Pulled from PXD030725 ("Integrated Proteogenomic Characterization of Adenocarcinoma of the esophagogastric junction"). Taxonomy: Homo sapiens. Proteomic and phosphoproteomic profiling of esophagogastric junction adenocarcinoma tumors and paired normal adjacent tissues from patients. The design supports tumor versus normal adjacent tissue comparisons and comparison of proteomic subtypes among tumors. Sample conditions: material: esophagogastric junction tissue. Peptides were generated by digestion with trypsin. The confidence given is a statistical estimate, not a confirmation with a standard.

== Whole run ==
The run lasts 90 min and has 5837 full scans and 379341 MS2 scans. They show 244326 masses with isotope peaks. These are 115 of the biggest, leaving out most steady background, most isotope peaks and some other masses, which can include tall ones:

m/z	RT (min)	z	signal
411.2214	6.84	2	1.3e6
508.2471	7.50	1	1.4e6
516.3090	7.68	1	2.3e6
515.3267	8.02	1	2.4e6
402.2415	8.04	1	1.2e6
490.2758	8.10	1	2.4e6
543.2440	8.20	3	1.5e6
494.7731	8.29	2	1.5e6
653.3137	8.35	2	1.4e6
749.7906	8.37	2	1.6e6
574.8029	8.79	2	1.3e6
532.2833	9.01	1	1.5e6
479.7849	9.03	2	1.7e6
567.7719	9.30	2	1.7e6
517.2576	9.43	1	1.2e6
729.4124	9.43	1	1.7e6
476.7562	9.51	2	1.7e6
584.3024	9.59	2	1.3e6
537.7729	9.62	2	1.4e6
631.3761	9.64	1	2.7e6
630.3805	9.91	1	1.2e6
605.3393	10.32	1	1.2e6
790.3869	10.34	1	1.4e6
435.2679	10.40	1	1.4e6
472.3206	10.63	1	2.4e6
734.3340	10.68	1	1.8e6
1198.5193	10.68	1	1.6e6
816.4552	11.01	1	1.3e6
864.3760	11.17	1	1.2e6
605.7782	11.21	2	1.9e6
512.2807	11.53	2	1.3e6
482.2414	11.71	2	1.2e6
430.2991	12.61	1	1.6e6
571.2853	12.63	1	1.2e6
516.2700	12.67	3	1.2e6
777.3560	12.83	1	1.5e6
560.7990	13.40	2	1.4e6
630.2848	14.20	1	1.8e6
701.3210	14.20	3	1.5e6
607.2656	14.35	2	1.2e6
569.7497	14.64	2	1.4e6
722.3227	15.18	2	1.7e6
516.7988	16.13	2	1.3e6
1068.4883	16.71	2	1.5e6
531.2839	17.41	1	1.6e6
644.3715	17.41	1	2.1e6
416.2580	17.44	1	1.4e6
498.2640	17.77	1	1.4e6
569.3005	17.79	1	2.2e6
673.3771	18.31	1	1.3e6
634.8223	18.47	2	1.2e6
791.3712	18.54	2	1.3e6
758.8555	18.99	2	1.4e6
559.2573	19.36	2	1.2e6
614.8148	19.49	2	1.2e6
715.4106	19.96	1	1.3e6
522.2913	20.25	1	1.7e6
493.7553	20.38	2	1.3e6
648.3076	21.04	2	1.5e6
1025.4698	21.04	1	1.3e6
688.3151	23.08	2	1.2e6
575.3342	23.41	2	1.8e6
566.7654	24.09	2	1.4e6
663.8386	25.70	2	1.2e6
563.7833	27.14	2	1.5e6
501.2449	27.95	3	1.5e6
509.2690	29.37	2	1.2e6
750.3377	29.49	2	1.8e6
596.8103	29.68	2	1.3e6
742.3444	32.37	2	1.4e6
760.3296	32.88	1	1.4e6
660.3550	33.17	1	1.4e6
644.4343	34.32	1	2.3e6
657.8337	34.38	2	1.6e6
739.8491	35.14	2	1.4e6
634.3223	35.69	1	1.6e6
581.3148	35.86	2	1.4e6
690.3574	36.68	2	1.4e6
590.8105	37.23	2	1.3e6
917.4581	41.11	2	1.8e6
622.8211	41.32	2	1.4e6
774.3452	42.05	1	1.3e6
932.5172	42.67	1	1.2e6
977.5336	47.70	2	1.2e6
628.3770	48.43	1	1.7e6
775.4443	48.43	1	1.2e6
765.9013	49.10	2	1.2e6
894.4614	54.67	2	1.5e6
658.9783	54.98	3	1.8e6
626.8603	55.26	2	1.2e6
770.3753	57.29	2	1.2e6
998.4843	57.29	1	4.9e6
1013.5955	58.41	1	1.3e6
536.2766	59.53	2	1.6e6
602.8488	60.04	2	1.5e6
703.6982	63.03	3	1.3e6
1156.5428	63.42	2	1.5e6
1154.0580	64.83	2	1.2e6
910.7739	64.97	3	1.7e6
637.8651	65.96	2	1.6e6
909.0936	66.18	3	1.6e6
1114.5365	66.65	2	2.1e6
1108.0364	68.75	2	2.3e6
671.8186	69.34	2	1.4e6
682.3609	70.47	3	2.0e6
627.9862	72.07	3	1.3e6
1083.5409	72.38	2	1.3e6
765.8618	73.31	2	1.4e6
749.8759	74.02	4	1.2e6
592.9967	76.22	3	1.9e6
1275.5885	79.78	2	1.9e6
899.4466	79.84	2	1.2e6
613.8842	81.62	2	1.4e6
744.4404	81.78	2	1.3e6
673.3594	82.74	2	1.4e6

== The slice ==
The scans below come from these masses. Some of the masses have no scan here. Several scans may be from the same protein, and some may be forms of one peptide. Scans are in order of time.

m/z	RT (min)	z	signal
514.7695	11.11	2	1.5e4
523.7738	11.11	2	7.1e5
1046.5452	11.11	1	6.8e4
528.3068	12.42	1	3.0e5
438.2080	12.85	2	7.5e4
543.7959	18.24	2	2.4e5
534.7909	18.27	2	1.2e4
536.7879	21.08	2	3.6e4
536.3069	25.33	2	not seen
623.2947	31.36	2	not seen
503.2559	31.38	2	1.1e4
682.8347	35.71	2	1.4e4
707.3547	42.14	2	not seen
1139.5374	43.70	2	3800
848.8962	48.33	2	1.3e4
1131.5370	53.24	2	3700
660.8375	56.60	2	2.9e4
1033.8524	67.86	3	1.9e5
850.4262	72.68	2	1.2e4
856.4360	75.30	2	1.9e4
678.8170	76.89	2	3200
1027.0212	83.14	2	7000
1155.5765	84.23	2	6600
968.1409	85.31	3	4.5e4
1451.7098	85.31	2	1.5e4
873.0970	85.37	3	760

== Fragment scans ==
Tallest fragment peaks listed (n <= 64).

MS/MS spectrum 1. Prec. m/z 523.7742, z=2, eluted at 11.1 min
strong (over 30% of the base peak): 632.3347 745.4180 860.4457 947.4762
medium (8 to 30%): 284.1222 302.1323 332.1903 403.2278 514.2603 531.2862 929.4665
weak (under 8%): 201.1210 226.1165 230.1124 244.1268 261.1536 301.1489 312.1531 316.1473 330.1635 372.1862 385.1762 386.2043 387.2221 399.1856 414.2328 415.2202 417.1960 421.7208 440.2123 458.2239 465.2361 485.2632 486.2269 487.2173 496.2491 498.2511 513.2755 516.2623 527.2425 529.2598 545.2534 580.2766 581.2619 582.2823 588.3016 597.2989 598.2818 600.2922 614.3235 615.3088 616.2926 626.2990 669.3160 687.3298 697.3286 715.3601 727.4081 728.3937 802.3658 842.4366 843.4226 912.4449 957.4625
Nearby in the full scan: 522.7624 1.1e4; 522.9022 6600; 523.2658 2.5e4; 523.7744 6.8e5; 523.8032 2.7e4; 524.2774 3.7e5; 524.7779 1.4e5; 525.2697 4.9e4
Explained peaks:
- 947.4762: y9
- 632.3347: y6
- 860.4457: y8
- 745.4180: y7
- 531.2862: y5
- 403.2278: y4
- 302.1323: b3
- 332.1903: y3
- 929.4665: y9-H2O
- 284.1222: b3-H2O
- 514.2603: y5-NH3
- 261.1536: y2
- 387.2221: a4
- 417.1960: internal SDLT
- 843.4226: y8-NH3
- 301.1489: internal TQA
- 615.3088: y6-NH3
- 842.4366: y8-H2O
- 372.1862: internal TQAA
- 316.1473: internal SDL
- 727.4081: y7-H2O
- 614.3235: y6-H2O
- 230.1124: internal TQ
- 415.2202: b4
- 516.2623: b5
- 458.2239: internal DLTQ
- 728.3937: y7-NH3
- 498.2511: b5-H2O
- 330.1635: internal DLT
- 465.2361: y9-H2O(2+)
- 421.7208: y8-H2O(2+)
- 312.1531: internal DLT-H2O
- 414.2328: internal LTQA
- 715.3601: b7
- 244.1268: y2-NH3
- 386.2043: y4-NH3
First choice: VSDLTQAANK, probability 99%
From: Desmin (DES, P17661)

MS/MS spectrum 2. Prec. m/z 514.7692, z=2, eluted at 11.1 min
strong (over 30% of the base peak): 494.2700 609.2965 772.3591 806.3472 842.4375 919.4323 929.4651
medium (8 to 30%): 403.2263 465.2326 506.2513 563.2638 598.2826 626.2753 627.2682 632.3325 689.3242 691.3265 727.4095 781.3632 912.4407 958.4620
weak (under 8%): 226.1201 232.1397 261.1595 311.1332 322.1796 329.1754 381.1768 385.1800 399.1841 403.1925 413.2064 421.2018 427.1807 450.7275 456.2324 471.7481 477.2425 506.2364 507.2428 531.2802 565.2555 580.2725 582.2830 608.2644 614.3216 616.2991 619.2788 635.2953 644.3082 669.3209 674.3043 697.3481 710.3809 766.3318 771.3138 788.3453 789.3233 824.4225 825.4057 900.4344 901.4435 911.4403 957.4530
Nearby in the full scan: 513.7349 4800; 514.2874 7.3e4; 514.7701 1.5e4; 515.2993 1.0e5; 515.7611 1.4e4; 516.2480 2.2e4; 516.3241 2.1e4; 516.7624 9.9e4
Explained peaks:
- 929.4651: y9
- 609.2965: b6-NH3
- 842.4375: y8
- 465.2326: y9(2+)
- 403.2263: y4
- 632.3325: y6
- 727.4095: y7-H2O
- 506.2513: precursor-NH3(2+)
- 912.4407: y9-NH3
- 413.2064: y8-NH3(2+)
- 531.2802: y5
- 261.1595: y2
- 697.3481: b7
- 399.1841: internal SD[Dehydrated]LT
- 614.3216: y6-H2O
- 824.4225: y8-H2O
- 385.1800: internal QAAN
- 911.4403: y9-H2O
- 456.2324: y9-H2O(2+)
- 825.4057: y8-NH3
First choice: VSD[Dehydrated]LTQAANK, probability 40%; else VSDLT[Dehydrated]QAANK, probability 30%
From: Desmin (DES, P17661), if the peptide is right

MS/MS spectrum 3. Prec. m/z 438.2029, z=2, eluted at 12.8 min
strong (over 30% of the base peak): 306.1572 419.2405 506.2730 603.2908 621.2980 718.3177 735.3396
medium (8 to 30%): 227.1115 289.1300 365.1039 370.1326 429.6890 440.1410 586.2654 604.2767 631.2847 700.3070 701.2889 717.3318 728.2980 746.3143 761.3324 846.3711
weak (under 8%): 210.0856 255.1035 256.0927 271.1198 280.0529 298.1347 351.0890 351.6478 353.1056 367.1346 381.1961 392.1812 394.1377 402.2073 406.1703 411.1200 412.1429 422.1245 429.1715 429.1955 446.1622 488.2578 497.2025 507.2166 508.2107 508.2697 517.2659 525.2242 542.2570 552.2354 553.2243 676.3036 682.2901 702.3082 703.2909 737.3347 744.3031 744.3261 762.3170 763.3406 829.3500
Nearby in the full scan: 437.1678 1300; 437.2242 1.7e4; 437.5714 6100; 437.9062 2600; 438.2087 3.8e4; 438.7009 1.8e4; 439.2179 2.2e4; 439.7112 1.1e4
Explained peaks:
- 621.2980: y5
- 506.2730: y4
- 718.3177: y6-NH3
- 419.2405: y3
- 306.1572: y2
- 735.3396: y6
- 603.2908: y5-H2O
- 717.3318: y6-H2O
- 429.6890: precursor-NH3(2+)
- 604.2767: y5-NH3
- 701.2889: b7
- 289.1300: y2-NH3
- 370.1326: b4
- 440.1410: b5-NH3
- 227.1115: a3
- 488.2578: y4-H2O
- 353.1056: b4-NH3
- 255.1035: b3
- 552.2354: b6-H2O
- 429.1955: precursor-H2O(2+)
- 553.2243: b6-NH3
First choice: GT[Dehydrated]NDSLMR, probability 85%
From: Desmin (DES, P17661)

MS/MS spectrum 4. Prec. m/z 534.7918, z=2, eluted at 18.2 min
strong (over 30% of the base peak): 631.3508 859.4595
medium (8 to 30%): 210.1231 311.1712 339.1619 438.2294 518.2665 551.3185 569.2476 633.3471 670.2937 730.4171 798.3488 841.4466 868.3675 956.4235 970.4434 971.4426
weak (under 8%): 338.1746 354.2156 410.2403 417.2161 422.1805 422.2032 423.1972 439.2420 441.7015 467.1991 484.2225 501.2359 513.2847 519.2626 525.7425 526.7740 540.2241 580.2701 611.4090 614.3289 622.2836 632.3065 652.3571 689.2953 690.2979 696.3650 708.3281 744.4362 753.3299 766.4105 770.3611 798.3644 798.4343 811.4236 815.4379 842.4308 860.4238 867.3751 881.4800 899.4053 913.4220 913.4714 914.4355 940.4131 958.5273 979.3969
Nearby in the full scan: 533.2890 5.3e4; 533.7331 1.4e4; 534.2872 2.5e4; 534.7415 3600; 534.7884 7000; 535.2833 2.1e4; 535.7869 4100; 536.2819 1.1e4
Explained peaks: none
First choice: no peptide assigned

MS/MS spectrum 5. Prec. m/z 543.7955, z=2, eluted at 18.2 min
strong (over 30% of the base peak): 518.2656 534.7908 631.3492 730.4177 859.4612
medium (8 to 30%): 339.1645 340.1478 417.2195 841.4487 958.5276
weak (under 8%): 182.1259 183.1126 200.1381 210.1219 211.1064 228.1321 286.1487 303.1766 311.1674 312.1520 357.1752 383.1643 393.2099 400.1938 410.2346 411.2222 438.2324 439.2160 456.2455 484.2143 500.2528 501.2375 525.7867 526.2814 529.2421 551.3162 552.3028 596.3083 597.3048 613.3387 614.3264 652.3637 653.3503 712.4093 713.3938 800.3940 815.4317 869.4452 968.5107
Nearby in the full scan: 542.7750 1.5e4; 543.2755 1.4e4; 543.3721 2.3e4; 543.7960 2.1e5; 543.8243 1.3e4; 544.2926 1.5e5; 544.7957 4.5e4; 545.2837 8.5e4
Explained peaks:
- 859.4612: y7
- 631.3492: y5
- 518.2656: y4
- 534.7908: precursor-H2O(2+)
- 730.4177: y6
- 417.2195: y3
- 340.1478: b3-NH3
- 958.5276: y8
- 841.4487: y7-H2O
- 339.1645: b3-H2O
- 614.3264: y5-NH3
- 439.2160: b4-NH3
- 357.1752: b3
- 438.2324: b4-H2O
- 400.1938: y3-NH3
- 200.1381: a2
- 613.3387: y5-H2O
- 501.2375: y4-NH3
- 211.1064: b2-NH3
- 228.1321: b2
- 551.3162: b5-H2O
- 456.2455: b4
- 713.3938: y6-NH3
- 210.1219: b2-H2O
- 303.1766: y2
- 552.3028: b5-NH3
- 500.2528: y4-H2O
- 286.1487: y2-NH3
- 712.4093: y6-H2O
- 652.3637: b6-H2O
- 653.3503: b6-NH3
First choice: QVEVLTNQR, probability 99%
From: Desmin (DES, P17661)

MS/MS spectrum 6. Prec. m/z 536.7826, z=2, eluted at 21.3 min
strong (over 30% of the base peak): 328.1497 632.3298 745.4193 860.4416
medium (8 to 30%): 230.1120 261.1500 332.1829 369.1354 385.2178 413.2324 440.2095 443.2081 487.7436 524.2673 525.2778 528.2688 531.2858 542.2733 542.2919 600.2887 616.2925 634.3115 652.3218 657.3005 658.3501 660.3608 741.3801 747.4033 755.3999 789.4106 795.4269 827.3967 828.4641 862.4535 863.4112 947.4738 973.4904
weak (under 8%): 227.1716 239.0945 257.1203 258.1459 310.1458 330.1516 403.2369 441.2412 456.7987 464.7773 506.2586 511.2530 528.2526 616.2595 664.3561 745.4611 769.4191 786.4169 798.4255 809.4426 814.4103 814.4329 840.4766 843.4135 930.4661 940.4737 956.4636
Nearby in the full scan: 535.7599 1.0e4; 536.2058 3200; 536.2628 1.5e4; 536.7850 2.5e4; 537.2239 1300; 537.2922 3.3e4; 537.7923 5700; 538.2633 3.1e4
Relative to scan 1, the neutral mass is about 26.02 Da heavier. The peaks in common include scan 1's y4, y5, y6, y7, y8 and y9. Moved by the same mass: scan 1's b3 to 328.1497, b4 to 441.2412, b5 to 542.2733, b7 to 741.3801.
Explained peaks:
- 860.4416: y8
- 632.3298: y6
- 745.4193: y7
- 328.1497: b3
- 652.3218: b6-H2O
- 531.2858: y5
- 947.4738: y9
- 230.1120: internal TQ
- 524.2673: b5-H2O
- 542.2733: b5
- 741.3801: b7
- 385.2178: y4-H2O
- 528.2688: precursor-NH3(2+)
- 843.4135: y8-NH3
- 930.4661: y9-NH3
- 441.2412: b4
- 403.2369: y4
- 310.1458: b3-H2O
First choice: [Delta:H(2)C(2)]-VSDLTQAANK, probability 90%
From: Desmin (DES, P17661)

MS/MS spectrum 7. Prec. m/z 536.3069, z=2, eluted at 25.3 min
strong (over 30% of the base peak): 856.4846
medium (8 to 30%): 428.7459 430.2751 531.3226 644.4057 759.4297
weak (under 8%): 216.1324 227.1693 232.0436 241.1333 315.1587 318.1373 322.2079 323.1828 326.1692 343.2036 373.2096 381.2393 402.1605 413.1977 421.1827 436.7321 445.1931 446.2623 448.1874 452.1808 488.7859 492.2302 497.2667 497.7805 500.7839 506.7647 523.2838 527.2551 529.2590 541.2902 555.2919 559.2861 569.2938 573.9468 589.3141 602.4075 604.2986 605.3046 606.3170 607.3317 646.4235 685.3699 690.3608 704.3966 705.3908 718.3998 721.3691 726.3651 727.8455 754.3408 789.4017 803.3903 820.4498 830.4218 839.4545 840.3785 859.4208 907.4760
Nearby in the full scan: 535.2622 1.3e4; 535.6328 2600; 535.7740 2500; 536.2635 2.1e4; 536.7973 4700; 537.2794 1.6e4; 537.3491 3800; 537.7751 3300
Explained peaks:
- 856.4846: y8
- 644.4057: y6
- 759.4297: y7
- 428.7459: y8(2+)
- 531.3226: y5
- 430.2751: y4
- 216.1324: b2
- 569.2938: internal PDLTAA
- 326.1692: internal PDL
- 523.2838: b5-H2O
- 541.2902: b5
- 839.4545: y8-NH3
First choice: SKPDLTAALR, probability 99%
From: Desmin (DES, P17661) (or a close relative)

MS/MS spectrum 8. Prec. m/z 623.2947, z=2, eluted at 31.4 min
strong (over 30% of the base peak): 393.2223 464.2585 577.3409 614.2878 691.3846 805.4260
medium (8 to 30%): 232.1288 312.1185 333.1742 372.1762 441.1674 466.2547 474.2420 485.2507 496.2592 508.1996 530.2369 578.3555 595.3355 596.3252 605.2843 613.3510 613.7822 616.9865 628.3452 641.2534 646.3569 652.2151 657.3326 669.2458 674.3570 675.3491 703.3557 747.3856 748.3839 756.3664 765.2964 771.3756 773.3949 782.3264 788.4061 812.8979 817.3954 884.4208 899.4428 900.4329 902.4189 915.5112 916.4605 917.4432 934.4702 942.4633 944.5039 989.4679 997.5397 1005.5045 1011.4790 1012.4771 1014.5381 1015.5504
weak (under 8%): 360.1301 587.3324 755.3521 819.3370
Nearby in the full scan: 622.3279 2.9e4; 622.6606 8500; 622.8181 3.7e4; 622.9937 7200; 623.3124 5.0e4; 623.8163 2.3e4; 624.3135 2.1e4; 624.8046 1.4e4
Explained peaks:
- 464.2585: y4
- 805.4260: y7
- 577.3409: y5
- 393.2223: y3
- 691.3846: y6
- 614.2878: precursor-H2O(2+)
- 312.1185: b3
- 782.3264: b7
- 669.2458: b6
- 788.4061: y7-NH3
- 917.4432: y8-NH3
- 934.4702: y8
- 765.2964: b7-NH3
- 652.2151: b6-NH3
- 674.3570: y6-NH3
- 916.4605: y8-H2O
- 1005.5045: y9
- 641.2534: a6
First choice: [Glu->pyro-Glu]-EEAENNLAAFR, probability 75%
From: Desmin (DES, P17661), if the peptide is right

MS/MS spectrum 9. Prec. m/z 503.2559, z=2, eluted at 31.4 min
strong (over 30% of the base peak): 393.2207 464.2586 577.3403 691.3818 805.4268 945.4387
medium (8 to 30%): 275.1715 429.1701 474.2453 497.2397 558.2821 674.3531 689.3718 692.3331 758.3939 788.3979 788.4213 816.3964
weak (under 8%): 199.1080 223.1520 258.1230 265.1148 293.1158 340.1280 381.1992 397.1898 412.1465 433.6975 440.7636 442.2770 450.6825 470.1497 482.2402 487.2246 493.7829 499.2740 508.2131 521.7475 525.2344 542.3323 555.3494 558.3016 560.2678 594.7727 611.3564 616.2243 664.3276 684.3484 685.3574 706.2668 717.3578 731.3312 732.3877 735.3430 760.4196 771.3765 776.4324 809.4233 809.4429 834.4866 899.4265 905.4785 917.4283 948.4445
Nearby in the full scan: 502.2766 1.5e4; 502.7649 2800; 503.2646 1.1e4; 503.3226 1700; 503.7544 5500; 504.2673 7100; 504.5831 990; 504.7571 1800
Explained peaks:
- 805.4268: y7
- 464.2586: y4
- 577.3403: y5
- 691.3818: y6
- 393.2207: y3
- 788.3979: y7-NH3
- 674.3531: y6-NH3
- 429.1701: b4
- 412.1465: b4-NH3
First choice: AENNLAAFR, probability 99%
From: Desmin (DES, P17661)

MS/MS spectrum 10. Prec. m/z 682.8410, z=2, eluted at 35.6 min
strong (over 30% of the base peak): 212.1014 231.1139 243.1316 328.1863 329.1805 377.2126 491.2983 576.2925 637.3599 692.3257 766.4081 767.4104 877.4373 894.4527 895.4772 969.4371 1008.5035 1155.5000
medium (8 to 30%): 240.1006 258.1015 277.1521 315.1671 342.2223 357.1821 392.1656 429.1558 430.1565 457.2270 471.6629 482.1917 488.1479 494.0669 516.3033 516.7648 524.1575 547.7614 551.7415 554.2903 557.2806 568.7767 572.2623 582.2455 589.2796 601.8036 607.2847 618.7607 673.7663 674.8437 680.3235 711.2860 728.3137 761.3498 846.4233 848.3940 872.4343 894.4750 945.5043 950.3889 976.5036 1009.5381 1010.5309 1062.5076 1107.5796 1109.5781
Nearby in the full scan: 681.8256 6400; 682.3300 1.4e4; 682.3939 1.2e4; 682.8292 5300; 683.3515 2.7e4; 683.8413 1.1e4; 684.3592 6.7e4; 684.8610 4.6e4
Explained peaks:
- 766.4081: y6
- 1008.5035: y8
- 637.3599: y5
- 877.4373: y7-NH3
- 377.2126: y3
- 329.1805: a4
- 240.1006: b3-H2O
- 894.4750: y7
- 582.2455: b6-NH3
- 357.1821: b4
- 1107.5796: y9
- 554.2903: y9(2+)
- 711.2860: b7-NH3
- 728.3137: b7
First choice: ADAVNQEFLTTR, probability 99%
From: Desmin (DES, P17661)

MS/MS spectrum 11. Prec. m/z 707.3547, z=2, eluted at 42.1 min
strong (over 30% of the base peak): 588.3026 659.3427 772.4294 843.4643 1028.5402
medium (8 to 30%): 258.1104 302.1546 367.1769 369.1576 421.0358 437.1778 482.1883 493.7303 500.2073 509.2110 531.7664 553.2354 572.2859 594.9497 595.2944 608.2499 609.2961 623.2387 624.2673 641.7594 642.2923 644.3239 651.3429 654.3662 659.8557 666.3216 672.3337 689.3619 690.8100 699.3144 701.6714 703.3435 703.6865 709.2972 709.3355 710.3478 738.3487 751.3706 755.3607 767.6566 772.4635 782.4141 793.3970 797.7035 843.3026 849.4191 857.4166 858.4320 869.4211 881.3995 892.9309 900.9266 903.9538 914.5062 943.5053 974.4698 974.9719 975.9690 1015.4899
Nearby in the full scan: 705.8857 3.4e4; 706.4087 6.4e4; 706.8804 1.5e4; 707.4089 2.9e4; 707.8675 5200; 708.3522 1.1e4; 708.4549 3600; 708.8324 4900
Explained peaks:
- 843.4643: y8
- 772.4294: y7
- 659.3427: y6
- 1028.5402: y10
- 588.3026: y5
- 553.2354: b5-H2O
- 914.5062: y9
- 755.3607: b7
- 624.2673: b6-H2O
- 642.2923: b6
- 738.3487: b7-NH3
- 258.1104: b2
- 482.1883: b4-H2O
- 500.2073: b4
First choice: EQQNAALAAEVNR, probability 99%
From: Desmin (DES, P17661)

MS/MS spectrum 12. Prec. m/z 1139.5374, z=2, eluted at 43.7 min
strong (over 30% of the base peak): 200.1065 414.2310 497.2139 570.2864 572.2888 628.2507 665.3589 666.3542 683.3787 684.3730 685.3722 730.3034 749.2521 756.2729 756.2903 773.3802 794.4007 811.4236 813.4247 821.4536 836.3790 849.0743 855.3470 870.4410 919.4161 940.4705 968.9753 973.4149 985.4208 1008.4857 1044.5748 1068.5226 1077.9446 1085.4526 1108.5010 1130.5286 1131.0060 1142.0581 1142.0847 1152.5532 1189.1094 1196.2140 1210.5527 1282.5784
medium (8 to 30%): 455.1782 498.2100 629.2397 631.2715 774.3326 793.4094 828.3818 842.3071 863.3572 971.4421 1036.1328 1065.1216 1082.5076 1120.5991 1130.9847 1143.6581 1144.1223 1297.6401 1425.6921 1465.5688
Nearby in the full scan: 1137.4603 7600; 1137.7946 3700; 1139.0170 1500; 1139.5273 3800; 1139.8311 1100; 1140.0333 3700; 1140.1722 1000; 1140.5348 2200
Explained peaks:
- 756.2903: y6
- 665.3589: b6-H2O
- 1131.0060: precursor-NH3(2+)
- 940.4705: b8
- 811.4236: b7
- 683.3787: b6
- 1130.5286: precursor-H2O(2+)
- 666.3542: b6-NH3
- 1210.5527: y10
- 855.3470: y7
- 919.4161: y8-CH4SO
- 570.2864: b5
- 794.4007: b7-NH3
- 1068.5226: b9
- 793.4094: b7-H2O
First choice: ELQAQLQEQQVQVEMDM[Oxidation]SK, probability 25%; else ELQAQLQEQQVQVEM[Oxidation]DMSK, probability 25%
From: Desmin (DES, P17661), if the peptide is right

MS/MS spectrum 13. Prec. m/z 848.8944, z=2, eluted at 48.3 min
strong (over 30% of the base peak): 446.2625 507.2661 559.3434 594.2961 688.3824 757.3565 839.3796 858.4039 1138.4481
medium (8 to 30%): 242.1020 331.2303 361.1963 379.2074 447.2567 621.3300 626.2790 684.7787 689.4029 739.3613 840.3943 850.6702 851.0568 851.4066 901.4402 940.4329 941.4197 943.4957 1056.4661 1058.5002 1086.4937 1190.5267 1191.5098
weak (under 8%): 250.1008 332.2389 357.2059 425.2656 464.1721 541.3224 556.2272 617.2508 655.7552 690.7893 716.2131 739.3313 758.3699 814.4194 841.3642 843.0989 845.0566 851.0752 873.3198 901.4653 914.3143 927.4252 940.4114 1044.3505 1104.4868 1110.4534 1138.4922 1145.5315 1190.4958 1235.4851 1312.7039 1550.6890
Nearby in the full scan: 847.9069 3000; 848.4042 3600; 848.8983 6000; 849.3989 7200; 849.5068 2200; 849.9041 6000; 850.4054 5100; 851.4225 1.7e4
Explained peaks:
- 446.2625: y4
- 839.3796: y7
- 559.3434: y5
- 688.3824: y6
- 757.3565: b6
- 507.2661: b4
- 1138.4481: b9
- 594.2961: b5
- 858.4039: b7
- 840.3943: precursor-NH3(2+)
- 361.1963: b3-H2O
- 331.2303: y3
- 1190.5267: y10
- 739.3613: b6-H2O
- 940.4329: y8
- 379.2074: b3
- 626.2790: b10(2+)
- 1110.4534: a9
- 1550.6890: b13
First choice: HQIQSYTC[Trioxidation]EIDALK, probability 90%
From: Desmin (DES, P17661)

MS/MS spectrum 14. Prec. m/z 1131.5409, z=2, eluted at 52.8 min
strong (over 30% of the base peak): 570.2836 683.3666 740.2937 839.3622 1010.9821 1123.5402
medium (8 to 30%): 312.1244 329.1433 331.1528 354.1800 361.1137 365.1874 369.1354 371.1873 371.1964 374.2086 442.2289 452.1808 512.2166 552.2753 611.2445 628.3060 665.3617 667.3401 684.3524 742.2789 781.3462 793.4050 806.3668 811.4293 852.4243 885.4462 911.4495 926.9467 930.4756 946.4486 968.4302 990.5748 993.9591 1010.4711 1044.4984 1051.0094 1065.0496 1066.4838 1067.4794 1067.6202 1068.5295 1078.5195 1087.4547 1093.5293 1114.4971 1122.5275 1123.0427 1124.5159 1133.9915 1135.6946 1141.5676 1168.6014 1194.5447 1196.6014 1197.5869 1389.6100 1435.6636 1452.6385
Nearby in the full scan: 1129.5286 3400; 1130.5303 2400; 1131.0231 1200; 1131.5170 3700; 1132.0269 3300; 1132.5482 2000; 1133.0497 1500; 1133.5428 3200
Explained peaks:
- 683.3666: b6
- 740.2937: y6
- 570.2836: b5
- 839.3622: y7
- 1194.5447: y10
- 552.2753: b5-H2O
- 611.2445: y5
- 811.4293: b7
- 371.1964: b3
- 665.3617: b6-H2O
- 1122.5275: precursor-H2O(2+)
- 442.2289: b4
- 1123.0427: precursor-NH3(2+)
- 1066.4838: y9
- 781.3462: y13-H2O(2+)
- 793.4050: b7-H2O
- 1010.4711: y17(2+)
- 365.1874: y3
- 946.4486: y16(2+)
- 1196.6014: b10
- 1068.5295: b9
First choice: ELQAQLQEQQVQVEMDMSK, probability 99%
From: Desmin (DES, P17661)

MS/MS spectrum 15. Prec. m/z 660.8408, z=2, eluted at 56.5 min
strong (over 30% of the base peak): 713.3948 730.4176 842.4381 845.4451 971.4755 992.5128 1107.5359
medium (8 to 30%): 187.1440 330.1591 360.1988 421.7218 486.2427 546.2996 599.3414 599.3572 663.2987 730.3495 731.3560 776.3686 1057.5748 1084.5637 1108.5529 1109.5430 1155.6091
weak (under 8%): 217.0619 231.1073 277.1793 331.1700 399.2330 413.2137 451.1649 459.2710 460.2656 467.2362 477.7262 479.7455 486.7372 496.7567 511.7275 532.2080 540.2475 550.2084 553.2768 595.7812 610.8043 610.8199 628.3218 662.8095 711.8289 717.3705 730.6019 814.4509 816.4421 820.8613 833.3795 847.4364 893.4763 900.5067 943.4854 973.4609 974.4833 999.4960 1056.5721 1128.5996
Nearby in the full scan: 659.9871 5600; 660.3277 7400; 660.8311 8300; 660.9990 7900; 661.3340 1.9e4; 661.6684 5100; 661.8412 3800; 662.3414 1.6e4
Explained peaks:
- 971.4755: b8
- 713.3948: b6
- 842.4381: b7
- 1084.5637: b9
- 1155.6091: b10
- 599.3572: b5
- 486.2427: b8(2+)
- 421.7218: b7(2+)
- 399.2330: b3
- 943.4854: a8
- 477.7262: b8-NH3(2+)
- 1056.5721: a9
- 413.2137: b7-NH3(2+)
First choice: RIESLNEEIAF, probability 99%
From: Desmin (DES, P17661)

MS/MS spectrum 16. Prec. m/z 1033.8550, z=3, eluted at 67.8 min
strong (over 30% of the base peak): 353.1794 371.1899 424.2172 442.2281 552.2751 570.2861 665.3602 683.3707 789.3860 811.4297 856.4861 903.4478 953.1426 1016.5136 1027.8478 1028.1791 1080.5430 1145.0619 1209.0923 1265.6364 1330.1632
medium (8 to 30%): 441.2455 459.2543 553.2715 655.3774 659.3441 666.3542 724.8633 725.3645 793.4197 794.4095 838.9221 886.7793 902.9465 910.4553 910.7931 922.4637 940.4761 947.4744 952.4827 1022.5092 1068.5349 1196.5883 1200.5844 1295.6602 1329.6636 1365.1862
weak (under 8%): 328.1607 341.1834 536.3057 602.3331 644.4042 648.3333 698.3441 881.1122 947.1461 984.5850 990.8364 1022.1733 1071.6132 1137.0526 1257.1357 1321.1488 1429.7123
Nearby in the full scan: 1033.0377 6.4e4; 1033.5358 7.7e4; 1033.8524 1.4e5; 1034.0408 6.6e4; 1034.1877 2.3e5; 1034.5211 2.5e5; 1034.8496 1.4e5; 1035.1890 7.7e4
Relative to scan 14, the neutral mass is about 837.48 Da heavier. Recurring here: that scan's b3, b4, b5, b6, b7, b9 and b10. Moved by the same mass, divided by the ion's charge: that scan's y16(2+) to 1365.1862 (y24(2+) here).
Explained peaks:
- 1028.1791: precursor-NH3(3+)
- 683.3707: b6
- 1209.0923: y21(2+)
- 570.2861: b5
- 1265.6364: y22(2+)
- 1145.0619: y20(2+)
- 371.1899: b3
- 665.3602: b6-H2O
- 1080.5430: y19(2+)
- 442.2281: b4
- 1330.1632: y23(2+) isotope
- 353.1794: b3-H2O
- 953.1426: y25(3+)
- 811.4297: b7
- 552.2751: b5-H2O
- 1027.8478: precursor-H2O(3+)
- 424.2172: b4-H2O
- 903.4478: y16(2+) isotope
- 856.4861: y8
- 1016.5136: y18(2+)
- 789.3860: y14(2+)
- 940.4761: b8
- 1365.1862: y24(2+)
- 902.9465: y16(2+)
- 1329.6636: y23(2+)
- 952.4827: y17(2+)
- 910.7931: y24(3+) isotope
- 1068.5349: b9
- 838.9221: y15(2+)
- 441.2455: internal LQAQ
- 1200.5844: y21-NH3(2+)
- 659.3441: y12(2+)
- 725.3645: y13(2+) isotope
- 922.4637: b8-H2O
- 655.3774: a6
- 794.4095: b7-NH3
- 910.4553: y24(3+)
- 793.4197: b7-H2O
- 1295.6602: b11
- 1196.5883: b10
- 724.8633: y13(2+)
- 644.4042: y6
- 328.1607: internal QAQ
- 990.8364: y26(3+)
- 1321.1488: y23-NH3(2+)
- 984.5850: y9
- 536.3057: y10(2+)
- 341.1834: internal KPD
- 1071.6132: y10
First choice: ELQAQLQEQQVQVEMDMSKPDLTAALR, probability 99%
From: Desmin (DES, P17661)

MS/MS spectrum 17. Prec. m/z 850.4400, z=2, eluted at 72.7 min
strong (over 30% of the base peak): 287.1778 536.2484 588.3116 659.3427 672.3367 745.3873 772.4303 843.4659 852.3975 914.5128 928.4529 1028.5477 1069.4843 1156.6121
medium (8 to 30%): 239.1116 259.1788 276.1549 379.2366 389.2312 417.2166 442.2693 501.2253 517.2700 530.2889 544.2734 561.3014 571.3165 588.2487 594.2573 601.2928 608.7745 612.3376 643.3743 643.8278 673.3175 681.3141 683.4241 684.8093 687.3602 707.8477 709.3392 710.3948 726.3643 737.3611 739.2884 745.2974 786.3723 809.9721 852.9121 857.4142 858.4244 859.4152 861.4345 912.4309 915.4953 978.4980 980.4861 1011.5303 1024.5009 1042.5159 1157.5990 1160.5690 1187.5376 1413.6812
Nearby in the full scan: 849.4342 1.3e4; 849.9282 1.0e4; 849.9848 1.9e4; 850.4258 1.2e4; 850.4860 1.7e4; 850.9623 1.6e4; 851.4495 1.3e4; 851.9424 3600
Relative to scan 11, the neutral mass is about 286.17 Da heavier. Recurring here: scan 11's y5, y6, y7, y8, y9 and y10. Shifted by that mass: that scan's b2 to 544.2734 (b4 here), b4 to 786.3723 (b6 here), b6 to 928.4529 (b8 here).
Explained peaks:
- 659.3427: y6
- 843.4659: y8
- 772.4303: y7
- 914.5128: y9
- 1028.5477: y10
- 1156.6121: y11
- 287.1778: b2
- 928.4529: b8
- 588.3116: y5
- 672.3367: b5
- 259.1788: a2
- 517.2700: y4
- 786.3723: b6
- 544.2734: b4
- 857.4142: b7
- 1413.6812: y13
- 1011.5303: y10-NH3
- 1024.5009: b9-NH3
First choice: [Delta:H(2)C(2)]-FLEQQNAALAAEVNR, probability 70%
From: Desmin (DES, P17661), if the peptide is right

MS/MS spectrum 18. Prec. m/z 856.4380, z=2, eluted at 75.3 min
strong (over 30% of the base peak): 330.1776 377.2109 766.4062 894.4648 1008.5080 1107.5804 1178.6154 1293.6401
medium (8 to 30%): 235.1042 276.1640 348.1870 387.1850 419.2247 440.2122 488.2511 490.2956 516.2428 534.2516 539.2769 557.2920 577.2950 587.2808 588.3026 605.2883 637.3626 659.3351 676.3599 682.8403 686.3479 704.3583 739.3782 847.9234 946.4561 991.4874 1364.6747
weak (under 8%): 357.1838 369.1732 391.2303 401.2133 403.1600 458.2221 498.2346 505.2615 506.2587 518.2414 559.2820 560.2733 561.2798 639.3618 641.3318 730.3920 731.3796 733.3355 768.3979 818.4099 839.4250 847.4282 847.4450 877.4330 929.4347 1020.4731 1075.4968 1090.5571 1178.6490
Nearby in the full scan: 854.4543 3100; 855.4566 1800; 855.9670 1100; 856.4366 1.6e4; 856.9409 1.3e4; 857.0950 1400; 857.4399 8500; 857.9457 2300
Compared with scan 10, this peptide measures about 347.19 Da heavier. Shared peaks include scan 10's y3, y5, y6, y7, y8 and y9. Shifted by that mass: that scan's b7 to 1075.4968 (b10 here).
Explained peaks:
- 1008.5080: y8
- 1293.6401: y11
- 1107.5804: y9
- 766.4062: y6
- 330.1776: b3-H2O
- 1178.6154: y10
- 894.4648: y7
- 377.2109: y3
- 605.2883: b6
- 637.3626: y5
- 704.3583: b7
- 676.3599: a7
- 516.2428: b5-H2O
- 490.2956: y4
- 534.2516: b5
- 348.1870: b3
- 1364.6747: y12
- 419.2247: b4
- 577.2950: a6
- 686.3479: b7-H2O
- 847.9234: precursor-NH3(2+)
- 387.1850: internal SLAD
- 739.3782: y13(2+)
- 587.2808: b6-H2O
- 991.4874: y8-NH3
- 276.1640: y2
- 682.8403: y12(2+)
- 235.1042: b2
- 946.4561: b9
- 847.4282: precursor-H2O(2+)
- 506.2587: a5
- 1090.5571: y9-NH3
- 401.2133: b4-H2O
- 391.2303: a4
- 818.4099: b8
- 1075.4968: b10
- 929.4347: b9-NH3
- 877.4330: y7-NH3
First choice: FSLADAVNQEFLTTR, probability 99%
From: Desmin (DES, P17661)

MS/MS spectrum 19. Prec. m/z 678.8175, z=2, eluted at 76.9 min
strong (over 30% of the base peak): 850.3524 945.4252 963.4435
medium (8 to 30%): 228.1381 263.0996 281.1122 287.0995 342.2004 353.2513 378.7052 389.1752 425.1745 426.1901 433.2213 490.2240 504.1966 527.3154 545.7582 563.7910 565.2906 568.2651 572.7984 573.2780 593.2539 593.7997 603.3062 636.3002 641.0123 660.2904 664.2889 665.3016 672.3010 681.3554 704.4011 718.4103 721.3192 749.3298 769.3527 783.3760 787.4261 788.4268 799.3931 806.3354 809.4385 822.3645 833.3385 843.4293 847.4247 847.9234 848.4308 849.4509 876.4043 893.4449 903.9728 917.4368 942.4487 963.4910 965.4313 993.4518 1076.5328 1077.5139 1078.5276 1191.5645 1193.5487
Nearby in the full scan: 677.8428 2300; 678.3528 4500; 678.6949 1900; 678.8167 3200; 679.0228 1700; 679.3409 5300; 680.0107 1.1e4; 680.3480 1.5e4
Explained peaks:
- 850.3524: b9
- 963.4435: b10
- 945.4252: b10-H2O
- 664.2889: b7
- 721.3192: b8
- 1076.5328: b11
- 342.2004: internal LLD
- 281.1122: y2
- 636.3002: a7
- 822.3645: a9
- 263.0996: y2-H2O
- 1191.5645: b12
- 593.2539: b6
First choice: TPSSYGAGELLDF, probability 99%
From: Desmin (DES, P17661)

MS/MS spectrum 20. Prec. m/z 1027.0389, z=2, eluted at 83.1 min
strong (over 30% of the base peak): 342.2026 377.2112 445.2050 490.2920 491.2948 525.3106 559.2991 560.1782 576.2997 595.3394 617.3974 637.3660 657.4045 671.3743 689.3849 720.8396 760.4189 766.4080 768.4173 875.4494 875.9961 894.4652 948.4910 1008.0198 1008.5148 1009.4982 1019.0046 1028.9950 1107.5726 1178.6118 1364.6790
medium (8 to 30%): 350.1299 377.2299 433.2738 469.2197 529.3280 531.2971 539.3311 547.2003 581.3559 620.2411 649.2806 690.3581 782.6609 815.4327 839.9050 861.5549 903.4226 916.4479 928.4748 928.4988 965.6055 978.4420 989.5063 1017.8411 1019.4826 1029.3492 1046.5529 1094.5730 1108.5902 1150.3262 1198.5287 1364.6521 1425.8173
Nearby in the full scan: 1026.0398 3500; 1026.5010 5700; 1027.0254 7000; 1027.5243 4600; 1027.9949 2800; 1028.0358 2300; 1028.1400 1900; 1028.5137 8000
Compared with scan 18, the neutral mass is about 341.20 Da heavier. Shared peaks include that scan's y4, y5, y6, y7, y8, y9, y10 and y12. Shifted by that mass: that scan's b2 to 576.2997 (b5 here), b3 to 689.3849 (b6 here), b4 to 760.4189 (b7 here), b5 to 875.4494 (b8 here).
Explained peaks:
- 576.2997: b5
- 1107.5726: y9
- 1008.5148: y8
- 760.4189: b7
- 671.3743: b6-H2O
- 377.2112: y3
- 875.4494: b8
- 637.3660: y5
- 689.3849: b6
- 1178.6118: y10
- 894.4652: y7
- 490.2920: y4
- 1364.6790: y12
- 766.4080: y6
- 342.2026: b3
- 928.4748: b9-H2O
First choice: LLDFSLADAVNQEFLTTR, probability 99%
From: Desmin (DES, P17661)

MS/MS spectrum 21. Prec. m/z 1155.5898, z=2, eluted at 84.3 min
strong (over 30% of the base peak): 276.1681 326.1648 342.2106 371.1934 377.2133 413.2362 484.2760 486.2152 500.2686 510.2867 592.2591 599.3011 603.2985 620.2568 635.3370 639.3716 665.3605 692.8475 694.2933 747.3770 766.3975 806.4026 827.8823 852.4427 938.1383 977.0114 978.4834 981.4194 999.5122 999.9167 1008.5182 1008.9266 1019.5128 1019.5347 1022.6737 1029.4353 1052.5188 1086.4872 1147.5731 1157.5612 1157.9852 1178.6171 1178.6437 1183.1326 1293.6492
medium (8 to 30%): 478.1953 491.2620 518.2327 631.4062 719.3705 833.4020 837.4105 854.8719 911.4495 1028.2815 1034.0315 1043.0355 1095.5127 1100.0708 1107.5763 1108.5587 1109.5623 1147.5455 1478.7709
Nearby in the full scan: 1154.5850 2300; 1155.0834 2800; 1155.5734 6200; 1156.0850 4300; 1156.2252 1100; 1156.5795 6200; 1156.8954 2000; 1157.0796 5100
Against scan 20, this peptide measures about 257.10 Da heavier. The peaks in common include scan 20's y3, y6, y8, y9 and y10. Moved by the same mass: scan 20's b3 to 599.3011 (b6 here), b5 to 833.4020 (b8 here).
Explained peaks:
- 766.3975: y6
- 1008.5182: y8
- 599.3011: b6
- 377.2133: y3
- 371.1934: b4
- 999.5122: b10-H2O
- 1178.6171: y10
- 484.2760: b5
- 413.2362: internal GELL
- 1293.6492: y11
- 276.1681: y2
- 833.4020: b8
- 1107.5763: y9
First choice: AGELLDFSLADAVNQEFLTTR, probability 99%
From: Desmin (DES, P17661)

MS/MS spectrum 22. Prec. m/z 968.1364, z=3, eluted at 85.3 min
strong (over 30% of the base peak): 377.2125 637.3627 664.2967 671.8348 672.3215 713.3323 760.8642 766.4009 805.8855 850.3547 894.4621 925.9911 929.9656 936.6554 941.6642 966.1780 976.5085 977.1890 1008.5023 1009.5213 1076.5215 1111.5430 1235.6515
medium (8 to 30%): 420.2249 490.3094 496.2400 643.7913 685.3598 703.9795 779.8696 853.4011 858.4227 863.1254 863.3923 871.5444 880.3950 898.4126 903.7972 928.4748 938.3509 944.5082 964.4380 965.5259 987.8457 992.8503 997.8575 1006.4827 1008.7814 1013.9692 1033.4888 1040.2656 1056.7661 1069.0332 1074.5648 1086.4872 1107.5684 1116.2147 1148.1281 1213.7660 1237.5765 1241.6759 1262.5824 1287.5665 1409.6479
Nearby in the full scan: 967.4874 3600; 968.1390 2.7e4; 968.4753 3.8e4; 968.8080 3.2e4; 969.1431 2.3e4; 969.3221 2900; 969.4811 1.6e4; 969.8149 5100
Compared with scan 21, the neutral mass is about 592.22 Da heavier. Recurring here: scan 21's y3, y6, y8 and y9. Moved by the same mass: that scan's b5 to 1076.5215 (b11 here).
Explained peaks:
- 377.2125: y3
- 894.4621: y7
- 1008.5023: y8
- 664.2967: b7
- 637.3627: y5
- 1076.5215: b11
- 850.3547: b9
- 766.4009: y6
- 1111.5430: y20-NH3(2+)
- 496.2400: y8-NH3(2+)
- 1107.5684: y9
First choice: TPSSYGAGELLDFSLADAVNQEFLTTR, probability 90%
From: Desmin (DES, P17661)

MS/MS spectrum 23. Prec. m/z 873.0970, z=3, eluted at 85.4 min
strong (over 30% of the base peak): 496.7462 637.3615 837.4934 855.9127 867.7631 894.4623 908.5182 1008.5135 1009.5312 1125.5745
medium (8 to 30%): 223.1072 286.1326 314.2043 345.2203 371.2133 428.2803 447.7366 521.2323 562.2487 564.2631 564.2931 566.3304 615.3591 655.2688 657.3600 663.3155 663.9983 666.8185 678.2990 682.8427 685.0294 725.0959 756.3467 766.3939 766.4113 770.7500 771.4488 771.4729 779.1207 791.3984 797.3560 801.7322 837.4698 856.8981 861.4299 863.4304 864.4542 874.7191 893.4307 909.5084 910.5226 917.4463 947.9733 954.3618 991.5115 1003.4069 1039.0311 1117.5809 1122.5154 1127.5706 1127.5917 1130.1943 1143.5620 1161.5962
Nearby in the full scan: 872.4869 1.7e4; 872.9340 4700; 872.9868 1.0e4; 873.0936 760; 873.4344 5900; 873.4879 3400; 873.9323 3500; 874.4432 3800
Compared with scan 22, the neutral mass is about 285.12 Da lighter. Shared peaks include scan 22's y5, y6, y7 and y8. Shifted by that mass: scan 22's b11 to 791.3984 (b8 here).
Explained peaks:
- 1008.5135: y8
- 637.3615: y5
- 894.4623: y7
- 791.3984: b8
- 1122.5154: b11-H2O
- 1161.5962: y10-NH3
- 766.4113: y6
- 447.7366: y7(2+)
- 223.1072: a2
- 682.8427: y12(2+)
- 678.2990: b7
First choice: SYGAGELLDFSLADAVNQEFLTTR, probability 80%
From: Desmin (DES, P17661), if the peptide is right

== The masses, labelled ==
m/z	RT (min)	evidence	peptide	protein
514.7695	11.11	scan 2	VSD[Dehydrated]LTQAANK (only a guess)	DES, if the peptide is right
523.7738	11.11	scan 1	VSDLTQAANK	DES
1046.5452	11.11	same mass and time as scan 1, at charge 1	VSDLTQAANK	DES
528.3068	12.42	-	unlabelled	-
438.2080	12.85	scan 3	GT[Dehydrated]NDSLMR	DES
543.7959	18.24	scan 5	QVEVLTNQR	DES
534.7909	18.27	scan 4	unlabelled	-
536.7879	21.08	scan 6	[Delta:H(2)C(2)]-VSDLTQAANK	DES
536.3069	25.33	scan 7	SKPDLTAALR	DES (or a close relative)
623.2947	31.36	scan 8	[Glu->pyro-Glu]-EEAENNLAAFR (uncertain)	DES, if the peptide is right
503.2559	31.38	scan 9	AENNLAAFR	DES
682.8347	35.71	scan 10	ADAVNQEFLTTR	DES
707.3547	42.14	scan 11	EQQNAALAAEVNR	DES
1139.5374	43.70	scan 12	ELQAQLQEQQVQVEMDM[Oxidation]SK (only a guess)	DES, if the peptide is right
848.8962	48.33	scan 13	HQIQSYTC[Trioxidation]EIDALK	DES
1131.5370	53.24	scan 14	ELQAQLQEQQVQVEMDMSK	DES
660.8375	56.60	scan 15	RIESLNEEIAF	DES
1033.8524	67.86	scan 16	ELQAQLQEQQVQVEMDMSKPDLTAALR	DES
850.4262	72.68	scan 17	[Delta:H(2)C(2)]-FLEQQNAALAAEVNR (uncertain)	DES, if the peptide is right
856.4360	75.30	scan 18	FSLADAVNQEFLTTR	DES
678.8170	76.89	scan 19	TPSSYGAGELLDF	DES
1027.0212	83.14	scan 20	LLDFSLADAVNQEFLTTR	DES
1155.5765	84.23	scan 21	AGELLDFSLADAVNQEFLTTR	DES
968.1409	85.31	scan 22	TPSSYGAGELLDFSLADAVNQEFLTTR	DES
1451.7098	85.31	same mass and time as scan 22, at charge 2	TPSSYGAGELLDFSLADAVNQEFLTTR	DES
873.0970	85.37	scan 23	SYGAGELLDFSLADAVNQEFLTTR (uncertain)	DES, if the peptide is right

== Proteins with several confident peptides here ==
- Scans 1, 3, 5, 6, 7, 9, 10, 11, 13, 14, 15, 16, 18, 19, 20, 21 and 22: 16 peptides of Desmin (DES, P17661). These scans cover residues 79-105, 130-142, 165-173, 204-212, 228-238, 249-275, 300-309 and 326-347 of its 470 residues. 1 of the peptides could also come from a close relative. Scans 2, 8, 12, 17 and 23 may belong here too.